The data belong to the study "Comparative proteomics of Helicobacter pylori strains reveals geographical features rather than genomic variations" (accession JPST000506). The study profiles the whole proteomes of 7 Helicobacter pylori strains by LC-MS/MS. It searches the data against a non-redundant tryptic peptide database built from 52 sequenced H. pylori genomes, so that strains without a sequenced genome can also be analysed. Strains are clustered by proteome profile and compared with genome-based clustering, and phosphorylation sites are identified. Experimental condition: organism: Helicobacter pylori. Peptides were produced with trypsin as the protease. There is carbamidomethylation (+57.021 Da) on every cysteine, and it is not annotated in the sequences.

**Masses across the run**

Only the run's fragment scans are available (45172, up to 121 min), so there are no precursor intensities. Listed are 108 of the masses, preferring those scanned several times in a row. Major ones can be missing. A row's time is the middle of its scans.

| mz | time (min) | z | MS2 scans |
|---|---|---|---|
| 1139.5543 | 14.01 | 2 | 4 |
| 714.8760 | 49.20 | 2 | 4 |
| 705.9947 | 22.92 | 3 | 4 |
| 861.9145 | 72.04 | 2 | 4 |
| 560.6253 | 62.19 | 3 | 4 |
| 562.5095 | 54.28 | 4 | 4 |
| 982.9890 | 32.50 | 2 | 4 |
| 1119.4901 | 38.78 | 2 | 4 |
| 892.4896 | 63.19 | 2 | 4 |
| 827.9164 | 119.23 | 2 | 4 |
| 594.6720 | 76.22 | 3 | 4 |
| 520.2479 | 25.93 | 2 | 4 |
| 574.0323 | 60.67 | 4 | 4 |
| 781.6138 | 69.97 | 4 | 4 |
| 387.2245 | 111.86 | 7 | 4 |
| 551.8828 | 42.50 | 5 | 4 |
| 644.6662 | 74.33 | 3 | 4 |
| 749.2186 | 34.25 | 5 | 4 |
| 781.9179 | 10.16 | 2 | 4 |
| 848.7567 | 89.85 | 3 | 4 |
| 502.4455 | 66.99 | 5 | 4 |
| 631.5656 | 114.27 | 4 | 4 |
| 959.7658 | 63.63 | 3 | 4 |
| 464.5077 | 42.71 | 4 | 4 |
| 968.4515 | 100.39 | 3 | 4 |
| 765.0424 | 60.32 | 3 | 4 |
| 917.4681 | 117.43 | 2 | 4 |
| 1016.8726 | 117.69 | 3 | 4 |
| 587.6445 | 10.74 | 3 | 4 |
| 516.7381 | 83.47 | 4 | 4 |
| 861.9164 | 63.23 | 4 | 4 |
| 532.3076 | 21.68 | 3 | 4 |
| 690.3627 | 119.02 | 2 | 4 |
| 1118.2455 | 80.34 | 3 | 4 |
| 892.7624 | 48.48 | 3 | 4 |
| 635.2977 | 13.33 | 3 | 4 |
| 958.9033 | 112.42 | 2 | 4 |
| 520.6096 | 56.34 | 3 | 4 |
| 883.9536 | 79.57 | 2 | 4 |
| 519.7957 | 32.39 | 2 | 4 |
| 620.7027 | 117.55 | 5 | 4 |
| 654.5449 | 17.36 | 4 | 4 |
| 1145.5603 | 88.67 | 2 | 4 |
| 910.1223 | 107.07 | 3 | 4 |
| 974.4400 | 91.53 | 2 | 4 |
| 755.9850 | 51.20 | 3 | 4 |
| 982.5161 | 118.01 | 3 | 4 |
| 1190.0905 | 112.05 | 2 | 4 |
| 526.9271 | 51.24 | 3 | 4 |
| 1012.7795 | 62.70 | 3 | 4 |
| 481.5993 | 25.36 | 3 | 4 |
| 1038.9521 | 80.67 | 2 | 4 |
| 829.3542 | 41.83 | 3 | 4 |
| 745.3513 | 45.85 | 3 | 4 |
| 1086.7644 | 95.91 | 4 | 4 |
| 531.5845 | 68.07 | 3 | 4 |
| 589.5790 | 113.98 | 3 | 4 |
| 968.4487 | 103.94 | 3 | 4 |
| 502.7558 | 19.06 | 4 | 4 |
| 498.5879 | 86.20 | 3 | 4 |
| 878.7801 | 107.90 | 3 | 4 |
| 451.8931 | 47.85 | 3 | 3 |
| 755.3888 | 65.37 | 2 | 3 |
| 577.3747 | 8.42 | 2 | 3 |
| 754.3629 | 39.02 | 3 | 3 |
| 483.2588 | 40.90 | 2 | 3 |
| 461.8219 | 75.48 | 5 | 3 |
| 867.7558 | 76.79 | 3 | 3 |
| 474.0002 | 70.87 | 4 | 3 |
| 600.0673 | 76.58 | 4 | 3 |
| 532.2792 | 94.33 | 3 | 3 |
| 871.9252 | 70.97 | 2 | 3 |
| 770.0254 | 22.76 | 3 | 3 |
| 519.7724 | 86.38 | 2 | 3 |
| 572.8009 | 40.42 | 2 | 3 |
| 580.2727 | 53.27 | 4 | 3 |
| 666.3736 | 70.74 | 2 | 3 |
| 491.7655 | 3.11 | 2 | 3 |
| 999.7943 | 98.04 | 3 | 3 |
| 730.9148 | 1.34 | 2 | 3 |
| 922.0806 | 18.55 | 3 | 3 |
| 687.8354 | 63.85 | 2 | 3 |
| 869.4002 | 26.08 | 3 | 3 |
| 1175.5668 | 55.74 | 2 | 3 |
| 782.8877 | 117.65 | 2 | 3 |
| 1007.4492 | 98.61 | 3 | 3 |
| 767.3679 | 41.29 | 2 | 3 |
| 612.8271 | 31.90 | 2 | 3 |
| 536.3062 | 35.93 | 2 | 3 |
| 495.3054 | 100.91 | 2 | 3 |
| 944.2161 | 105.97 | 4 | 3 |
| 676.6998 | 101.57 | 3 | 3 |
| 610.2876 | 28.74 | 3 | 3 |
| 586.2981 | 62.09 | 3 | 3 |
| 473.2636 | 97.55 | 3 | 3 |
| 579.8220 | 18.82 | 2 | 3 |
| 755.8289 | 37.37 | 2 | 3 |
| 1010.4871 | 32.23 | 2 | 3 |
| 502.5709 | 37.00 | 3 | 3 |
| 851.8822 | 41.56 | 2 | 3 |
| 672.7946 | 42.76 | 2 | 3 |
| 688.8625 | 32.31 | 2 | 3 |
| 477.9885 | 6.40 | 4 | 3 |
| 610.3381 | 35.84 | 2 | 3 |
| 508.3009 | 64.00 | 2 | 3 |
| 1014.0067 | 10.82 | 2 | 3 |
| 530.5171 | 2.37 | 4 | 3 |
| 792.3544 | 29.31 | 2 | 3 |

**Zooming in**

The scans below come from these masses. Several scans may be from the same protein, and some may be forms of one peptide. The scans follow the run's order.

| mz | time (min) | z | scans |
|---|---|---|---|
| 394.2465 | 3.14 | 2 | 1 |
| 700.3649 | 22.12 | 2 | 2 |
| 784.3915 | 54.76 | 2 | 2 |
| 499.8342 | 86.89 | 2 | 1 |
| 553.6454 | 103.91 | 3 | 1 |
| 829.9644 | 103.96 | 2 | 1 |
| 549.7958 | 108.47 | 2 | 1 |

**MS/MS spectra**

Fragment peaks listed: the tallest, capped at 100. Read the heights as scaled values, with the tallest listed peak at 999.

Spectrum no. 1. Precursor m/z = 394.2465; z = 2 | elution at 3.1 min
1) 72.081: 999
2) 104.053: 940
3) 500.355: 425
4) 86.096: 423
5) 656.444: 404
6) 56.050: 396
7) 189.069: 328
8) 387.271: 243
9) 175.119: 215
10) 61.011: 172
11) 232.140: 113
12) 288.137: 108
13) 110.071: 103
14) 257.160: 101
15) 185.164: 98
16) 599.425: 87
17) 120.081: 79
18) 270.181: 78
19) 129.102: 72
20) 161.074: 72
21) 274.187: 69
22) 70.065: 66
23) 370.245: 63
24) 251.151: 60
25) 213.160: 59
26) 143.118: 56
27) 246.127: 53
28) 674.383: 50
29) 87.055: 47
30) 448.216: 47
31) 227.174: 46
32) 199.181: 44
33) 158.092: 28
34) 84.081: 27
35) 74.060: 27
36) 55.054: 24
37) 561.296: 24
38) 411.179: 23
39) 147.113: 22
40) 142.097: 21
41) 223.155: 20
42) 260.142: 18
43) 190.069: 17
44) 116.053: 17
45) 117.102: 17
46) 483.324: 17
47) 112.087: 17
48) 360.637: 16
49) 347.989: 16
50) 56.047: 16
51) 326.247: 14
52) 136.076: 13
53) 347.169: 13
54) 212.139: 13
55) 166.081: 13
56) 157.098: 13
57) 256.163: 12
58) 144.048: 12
Peaks accounted for: 72.081 imm. V; 86.096 imm. L/I; 104.053 imm. M; 112.087 imm. R-NH3; 129.102 int. GV-CO; 157.098 int. GV; 158.092 y1-NH3; 161.074 a2; 175.119 y1; 185.164 int. VL-CO; 189.069 b2; 199.181 int. LI-CO; 213.160 int. VL; 227.174 int. LI; 257.160 y2-NH3; 260.142 a3; 270.181 int. GVL; 274.187 y2; 288.137 b3; 370.245 y3-NH3; 387.271 y3; 483.324 y4-NH3; 500.355 y4; 599.425 y5; 656.444 y6
Match: MGVLIVR
Confidence: 99%
Alternative assignments: n/a
Probable second peptide in the scan: VCLHLITDGR (3+, m/z 395.21): 232.140 y2; 347.169 y3; 448.216 y4; 561.296 y5; 674.383 y6

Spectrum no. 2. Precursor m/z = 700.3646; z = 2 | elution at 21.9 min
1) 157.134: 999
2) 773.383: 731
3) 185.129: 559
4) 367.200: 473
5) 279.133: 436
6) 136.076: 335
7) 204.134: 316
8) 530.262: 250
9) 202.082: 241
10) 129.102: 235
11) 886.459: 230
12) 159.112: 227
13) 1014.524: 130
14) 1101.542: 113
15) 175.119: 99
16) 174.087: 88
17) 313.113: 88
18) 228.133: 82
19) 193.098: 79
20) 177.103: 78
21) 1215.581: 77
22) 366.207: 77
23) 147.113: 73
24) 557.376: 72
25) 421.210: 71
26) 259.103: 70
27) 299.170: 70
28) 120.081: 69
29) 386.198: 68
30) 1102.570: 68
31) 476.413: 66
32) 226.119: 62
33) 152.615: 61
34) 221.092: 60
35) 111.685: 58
Peaks accounted for: 129.102 y1-H2O; 136.076 imm. Y; 147.113 y1; 157.134 a2; 174.087 int. NS-CO; 185.129 b2; 193.098 int. YG-CO; 202.082 int. NS; 204.134 y2; 221.092 int. YG; 228.133 int. LN; 259.103 int. NSG; 299.170 b3; 367.200 y3; 386.198 b4; 530.262 y4; 773.383 y7; 886.459 y8; 1014.524 y10; 1101.542 y11; 1215.581 y12
Match: ALNSGAIGSVYYGK
Confidence: 99%
Alternative assignments: n/a

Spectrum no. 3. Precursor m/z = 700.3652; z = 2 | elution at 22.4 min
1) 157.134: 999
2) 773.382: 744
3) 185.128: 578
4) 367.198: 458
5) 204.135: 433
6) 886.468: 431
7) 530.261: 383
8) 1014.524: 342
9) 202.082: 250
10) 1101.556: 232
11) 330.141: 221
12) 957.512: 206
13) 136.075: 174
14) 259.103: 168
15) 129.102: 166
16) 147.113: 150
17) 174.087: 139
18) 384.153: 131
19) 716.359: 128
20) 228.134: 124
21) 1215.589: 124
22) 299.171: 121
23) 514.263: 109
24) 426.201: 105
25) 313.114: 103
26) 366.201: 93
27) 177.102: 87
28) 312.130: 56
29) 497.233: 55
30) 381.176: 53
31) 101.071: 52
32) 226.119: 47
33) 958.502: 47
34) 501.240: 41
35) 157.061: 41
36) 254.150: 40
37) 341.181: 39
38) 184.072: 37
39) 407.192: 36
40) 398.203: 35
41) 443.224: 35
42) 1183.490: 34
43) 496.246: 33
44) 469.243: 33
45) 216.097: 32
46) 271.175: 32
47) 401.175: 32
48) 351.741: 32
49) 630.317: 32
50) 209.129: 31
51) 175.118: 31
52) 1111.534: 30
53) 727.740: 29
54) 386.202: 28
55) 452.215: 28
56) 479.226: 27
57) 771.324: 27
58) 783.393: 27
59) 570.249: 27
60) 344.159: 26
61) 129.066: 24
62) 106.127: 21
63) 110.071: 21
Same precursor as scan 2. Shared peaks include scan 2's y2, y3, y4, y7, y8, y10, y11 and y12.
Peaks accounted for: 101.071 int. GA-CO; 129.066 int. GA; 129.102 y1-H2O; 136.075 imm. Y; 147.113 y1; 157.134 a2; 174.087 int. NS-CO; 184.072 int. NS-H2O; 185.128 b2; 202.082 int. NS; 204.135 y2; 216.097 int. SGA; 228.134 int. LN; 259.103 int. NSG; 271.175 a3; 299.171 b3; 330.141 int. NSGA; 367.198 y3; 384.153 int. YYG; 386.202 b4; 407.192 int. GSVY; 426.201 b5-NH3; 443.224 b5; 496.246 b6-H2O; 497.233 b6-NH3; 514.263 b6; 530.261 y4; 716.359 y6; 773.382 y7; 886.468 y8; 957.512 y9; 1014.524 y10; 1101.556 y11; 1215.589 y12
Match: ALNSGAIGSVYYGK
Confidence: 99%
Alternative assignments: n/a

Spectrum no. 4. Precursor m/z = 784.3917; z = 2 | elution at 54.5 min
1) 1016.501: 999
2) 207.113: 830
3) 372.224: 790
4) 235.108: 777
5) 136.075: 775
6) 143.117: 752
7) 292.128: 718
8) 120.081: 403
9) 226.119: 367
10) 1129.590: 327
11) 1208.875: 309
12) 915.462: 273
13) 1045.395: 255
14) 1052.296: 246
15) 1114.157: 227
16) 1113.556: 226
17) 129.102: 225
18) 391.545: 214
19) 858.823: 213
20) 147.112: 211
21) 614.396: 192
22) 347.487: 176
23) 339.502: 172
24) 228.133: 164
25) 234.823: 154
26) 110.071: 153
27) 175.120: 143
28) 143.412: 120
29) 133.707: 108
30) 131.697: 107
Peaks accounted for: 120.081 imm. F; 129.102 y1-H2O; 136.075 imm. Y; 147.112 y1; 207.113 a2; 226.119 int. PQ; 228.133 int. NL; 235.108 b2; 292.128 b3; 372.224 y3; 915.462 y8; 1016.501 y9; 1129.590 y10
Match: AYGFITSDNLNPQK
Confidence: 99%
Alternative assignments: n/a

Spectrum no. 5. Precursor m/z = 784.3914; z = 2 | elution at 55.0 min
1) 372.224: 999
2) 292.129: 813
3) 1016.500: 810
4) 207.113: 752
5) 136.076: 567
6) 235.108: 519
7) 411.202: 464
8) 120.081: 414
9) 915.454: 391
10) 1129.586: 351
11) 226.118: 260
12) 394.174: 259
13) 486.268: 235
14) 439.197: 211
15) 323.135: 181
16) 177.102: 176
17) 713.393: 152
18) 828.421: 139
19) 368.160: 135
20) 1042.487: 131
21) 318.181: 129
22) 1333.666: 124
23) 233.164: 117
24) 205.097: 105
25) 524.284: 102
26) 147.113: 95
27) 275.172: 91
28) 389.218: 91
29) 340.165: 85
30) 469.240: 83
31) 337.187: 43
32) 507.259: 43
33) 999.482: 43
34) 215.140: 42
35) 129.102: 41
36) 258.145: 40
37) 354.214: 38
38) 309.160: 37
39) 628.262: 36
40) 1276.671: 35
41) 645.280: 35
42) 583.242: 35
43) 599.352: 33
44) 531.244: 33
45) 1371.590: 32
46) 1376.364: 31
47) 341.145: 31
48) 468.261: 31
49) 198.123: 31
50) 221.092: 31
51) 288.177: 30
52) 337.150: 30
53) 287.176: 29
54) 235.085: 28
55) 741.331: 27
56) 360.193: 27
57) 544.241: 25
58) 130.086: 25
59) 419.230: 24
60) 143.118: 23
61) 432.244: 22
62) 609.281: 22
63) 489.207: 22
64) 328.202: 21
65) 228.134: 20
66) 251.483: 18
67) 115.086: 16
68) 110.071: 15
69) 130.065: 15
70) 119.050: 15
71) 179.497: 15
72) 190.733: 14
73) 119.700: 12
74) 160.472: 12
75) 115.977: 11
The same precursor as scan 4. Shared peaks include that scan's b2, b3, y1, y3, y8, y9 and y10.
Peaks accounted for: 120.081 imm. F; 129.102 y1-H2O; 130.086 y1-NH3; 136.076 imm. Y; 147.113 y1; 177.102 int. GF-CO; 198.123 int. PQ-CO; 205.097 int. GF; 207.113 a2; 215.140 int. IT; 221.092 int. YG; 226.118 int. PQ; 228.134 int. NL; 235.108 b2; 258.145 y2-NH3; 275.172 y2; 292.129 b3; 318.181 int. GFI; 354.214 y3-H2O; 368.160 int. YGF; 372.224 y3; 411.202 a4; 419.230 int. GFIT; 439.197 b4; 469.240 y4-NH3; 486.268 y4; 599.352 y5; 713.393 y6; 828.421 y7; 915.454 y8; 999.482 y9-NH3; 1016.500 y9; 1129.586 y10; 1333.666 y12
Match: AYGFITSDNLNPQK
Confidence: 99%
Alternative assignments: n/a

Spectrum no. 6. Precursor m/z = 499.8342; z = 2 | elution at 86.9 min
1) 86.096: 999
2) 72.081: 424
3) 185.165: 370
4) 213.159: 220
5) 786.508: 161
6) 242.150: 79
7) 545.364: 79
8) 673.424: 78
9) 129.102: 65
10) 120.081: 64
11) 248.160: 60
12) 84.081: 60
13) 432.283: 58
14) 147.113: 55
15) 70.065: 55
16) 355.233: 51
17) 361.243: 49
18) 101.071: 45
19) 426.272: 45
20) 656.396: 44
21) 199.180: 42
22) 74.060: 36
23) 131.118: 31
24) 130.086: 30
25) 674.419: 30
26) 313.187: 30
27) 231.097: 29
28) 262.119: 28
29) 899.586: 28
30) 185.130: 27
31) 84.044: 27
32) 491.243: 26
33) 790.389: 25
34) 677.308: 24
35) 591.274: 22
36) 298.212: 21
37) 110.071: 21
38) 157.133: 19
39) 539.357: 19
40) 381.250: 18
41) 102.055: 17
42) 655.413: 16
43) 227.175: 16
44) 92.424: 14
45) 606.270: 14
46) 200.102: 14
Peaks accounted for: 72.081 imm. V; 74.060 imm. T; 84.044 imm. Q-NH3; 84.081 imm. K-NH3; 86.096 imm. L/I; 101.071 imm. Q; 129.102 y1-H2O; 130.086 y1-NH3; 147.113 y1; 157.133 int. LA-CO; 185.130 int. LA; 185.165 a2; 199.180 int. LL-CO; 213.159 b2; 227.175 int. LL; 242.150 int. LQ; 248.160 y2; 298.212 int. LAL; 313.187 int. QLA; 355.233 int. LLQ; 361.243 y3; 426.272 int. LQLA; 432.283 y4; 545.364 y5; 655.413 y6-H2O; 656.396 y6-NH3; 673.424 y6; 786.508 y7; 899.586 y8
Match: VLLQLALTK
Confidence: 99%
Alternative assignments: n/a
Probable second peptide in the scan: TEFNVILADSGAEK (3+, m/z 498.59): 231.097 b2; 491.243 y5; 591.274 b5; 606.270 y6; 677.308 y7; 790.389 y8

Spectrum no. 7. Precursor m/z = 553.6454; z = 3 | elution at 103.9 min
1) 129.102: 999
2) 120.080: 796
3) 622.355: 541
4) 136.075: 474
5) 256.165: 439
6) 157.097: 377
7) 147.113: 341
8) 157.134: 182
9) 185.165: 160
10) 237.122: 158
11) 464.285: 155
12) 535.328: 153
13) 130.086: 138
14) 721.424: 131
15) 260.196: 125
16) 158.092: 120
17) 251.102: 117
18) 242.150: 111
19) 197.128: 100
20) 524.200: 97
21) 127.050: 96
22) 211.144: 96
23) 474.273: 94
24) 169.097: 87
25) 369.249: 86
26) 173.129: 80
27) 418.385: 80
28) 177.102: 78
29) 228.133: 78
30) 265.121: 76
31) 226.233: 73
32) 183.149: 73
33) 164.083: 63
Peaks accounted for: 120.080 imm. F; 129.102 a2; 130.086 y1-NH3; 147.113 y1; 157.097 b2; 228.133 int. AGV; 242.150 int. IAG; 256.165 b3; 260.196 y2; 369.249 b4; 464.285 y4; 535.328 y5; 622.355 y6; 721.424 y7
Match: GVVIAGVGNGNVSAGFLK
Confidence: 99%
Alternative assignments: n/a

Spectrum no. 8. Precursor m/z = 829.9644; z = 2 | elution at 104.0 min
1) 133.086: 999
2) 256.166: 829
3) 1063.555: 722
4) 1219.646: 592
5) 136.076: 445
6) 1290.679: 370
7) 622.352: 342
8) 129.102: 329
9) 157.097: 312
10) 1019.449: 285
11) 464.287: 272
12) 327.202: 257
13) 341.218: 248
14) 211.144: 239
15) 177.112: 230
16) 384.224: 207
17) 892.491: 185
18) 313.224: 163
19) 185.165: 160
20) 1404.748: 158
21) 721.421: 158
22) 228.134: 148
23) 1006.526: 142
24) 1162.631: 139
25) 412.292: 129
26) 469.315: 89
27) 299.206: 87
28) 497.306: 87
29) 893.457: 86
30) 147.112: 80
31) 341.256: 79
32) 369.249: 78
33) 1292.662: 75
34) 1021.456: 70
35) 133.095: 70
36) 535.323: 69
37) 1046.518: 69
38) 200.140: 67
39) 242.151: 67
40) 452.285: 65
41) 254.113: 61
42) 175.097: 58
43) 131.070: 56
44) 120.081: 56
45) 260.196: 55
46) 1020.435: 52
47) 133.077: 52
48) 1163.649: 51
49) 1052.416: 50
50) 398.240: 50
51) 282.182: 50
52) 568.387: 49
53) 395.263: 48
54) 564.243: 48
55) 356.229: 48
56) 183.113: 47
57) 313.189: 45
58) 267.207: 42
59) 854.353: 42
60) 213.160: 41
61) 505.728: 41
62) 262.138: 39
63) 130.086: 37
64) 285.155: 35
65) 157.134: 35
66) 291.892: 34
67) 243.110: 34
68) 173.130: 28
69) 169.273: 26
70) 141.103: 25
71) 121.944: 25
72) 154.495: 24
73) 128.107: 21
Same neutral mass as scan 7, at another charge and at about the same time. Shared peaks include scan 7's b3, b4, y1, y2, y4, y5, y6 and y7.
Peaks accounted for: 120.081 imm. F; 129.102 a2; 130.086 y1-NH3; 147.112 y1; 157.097 b2; 185.165 int. VI-CO; 213.160 int. VI; 228.134 int. AGV; 242.151 int. IAG; 256.166 b3; 260.196 y2; 285.155 int. AGVG; 341.218 int. VIAG; 341.256 a4; 369.249 b4; 464.287 y4; 469.315 a6; 497.306 b6; 535.323 y5; 622.352 y6; 721.421 y7; 892.491 y9; 1006.526 y10; 1046.518 y11-NH3; 1063.555 y11; 1162.631 y12; 1219.646 y13; 1290.679 y14
Match: GVVIAGVGNGNVSAGFLK
Confidence: 99%
Alternative assignments: n/a

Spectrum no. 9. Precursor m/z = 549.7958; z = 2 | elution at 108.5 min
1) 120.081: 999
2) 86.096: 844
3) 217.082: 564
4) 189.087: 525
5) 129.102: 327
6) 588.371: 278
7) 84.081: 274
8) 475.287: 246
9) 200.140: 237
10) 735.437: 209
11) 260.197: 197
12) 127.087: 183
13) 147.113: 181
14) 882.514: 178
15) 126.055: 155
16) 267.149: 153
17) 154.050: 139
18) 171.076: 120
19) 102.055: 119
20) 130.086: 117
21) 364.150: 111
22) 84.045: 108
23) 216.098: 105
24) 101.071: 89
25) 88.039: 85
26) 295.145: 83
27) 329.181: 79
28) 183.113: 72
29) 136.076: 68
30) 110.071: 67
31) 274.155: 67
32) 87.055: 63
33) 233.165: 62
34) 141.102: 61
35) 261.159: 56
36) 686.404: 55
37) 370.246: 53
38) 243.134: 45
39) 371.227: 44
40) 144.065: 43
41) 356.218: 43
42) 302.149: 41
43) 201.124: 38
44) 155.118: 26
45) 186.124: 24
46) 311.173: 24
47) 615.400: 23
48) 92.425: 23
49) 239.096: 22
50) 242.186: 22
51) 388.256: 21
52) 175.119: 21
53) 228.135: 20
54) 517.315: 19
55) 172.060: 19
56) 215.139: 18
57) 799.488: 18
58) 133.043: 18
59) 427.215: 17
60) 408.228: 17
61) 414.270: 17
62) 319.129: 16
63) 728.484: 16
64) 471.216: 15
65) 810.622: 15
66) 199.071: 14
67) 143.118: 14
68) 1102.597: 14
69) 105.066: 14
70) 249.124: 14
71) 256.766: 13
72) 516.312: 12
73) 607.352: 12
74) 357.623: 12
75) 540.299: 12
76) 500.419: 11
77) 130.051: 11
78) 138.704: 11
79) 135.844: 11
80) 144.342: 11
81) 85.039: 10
Peaks accounted for: 84.045 imm. E-H2O; 84.081 imm. K-NH3; 86.096 imm. L/I; 101.071 imm. Q; 102.055 imm. E; 120.081 imm. F; 129.102 y1-H2O; 130.086 y1-NH3; 147.113 y1; 183.113 int. LS-H2O; 189.087 a2; 199.071 b2-H2O; 201.124 int. LS; 216.098 int. SQ; 217.082 b2; 233.165 int. FL-CO; 242.186 y2-H2O; 260.197 y2; 261.159 int. FL; 267.149 int. FF-CO; 295.145 int. FF; 311.173 int. LSQ-H2O; 329.181 int. LSQ; 364.150 b3; 370.246 y3-H2O; 371.227 y3-NH3; 388.256 y3; 408.228 int. FFL; 475.287 y4; 588.371 y5; 735.437 y6; 882.514 y7
Match: SEFFLSQLK
Confidence: 99%
Alternative assignments: n/a

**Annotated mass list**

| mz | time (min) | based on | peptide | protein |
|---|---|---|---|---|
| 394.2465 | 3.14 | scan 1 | MGVLIVR | Probable L-asparaginase (A0A7K1P0Q2) |
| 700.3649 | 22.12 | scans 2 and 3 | ALNSGAIGSVYYGK | Probable L-asparaginase (A0A7K1P0Q2) |
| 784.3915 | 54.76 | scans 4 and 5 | AYGFITSDNLNPQK | Probable L-asparaginase (A0A7K1P0Q2) |
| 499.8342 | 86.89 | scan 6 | VLLQLALTK | Probable L-asparaginase (A0A7K1P0Q2) |
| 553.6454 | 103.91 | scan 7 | GVVIAGVGNGNVSAGFLK | Probable L-asparaginase (A0A7K1P0Q2) |
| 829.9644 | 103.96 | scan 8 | GVVIAGVGNGNVSAGFLK | Probable L-asparaginase (A0A7K1P0Q2) |
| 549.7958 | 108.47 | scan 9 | SEFFLSQLK | Probable L-asparaginase (A0A7K1P0Q2) |

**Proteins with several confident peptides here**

- Scans 1, 2, 3, 4, 5, 6, 7, 8 and 9: 6 peptides of Probable L-asparaginase (F7218_05365, A0A7K1P0Q2). These scans cover residues 197-210, 225-233, 263-280, 288-294, 312-325 and 328-336 of its 350 residues.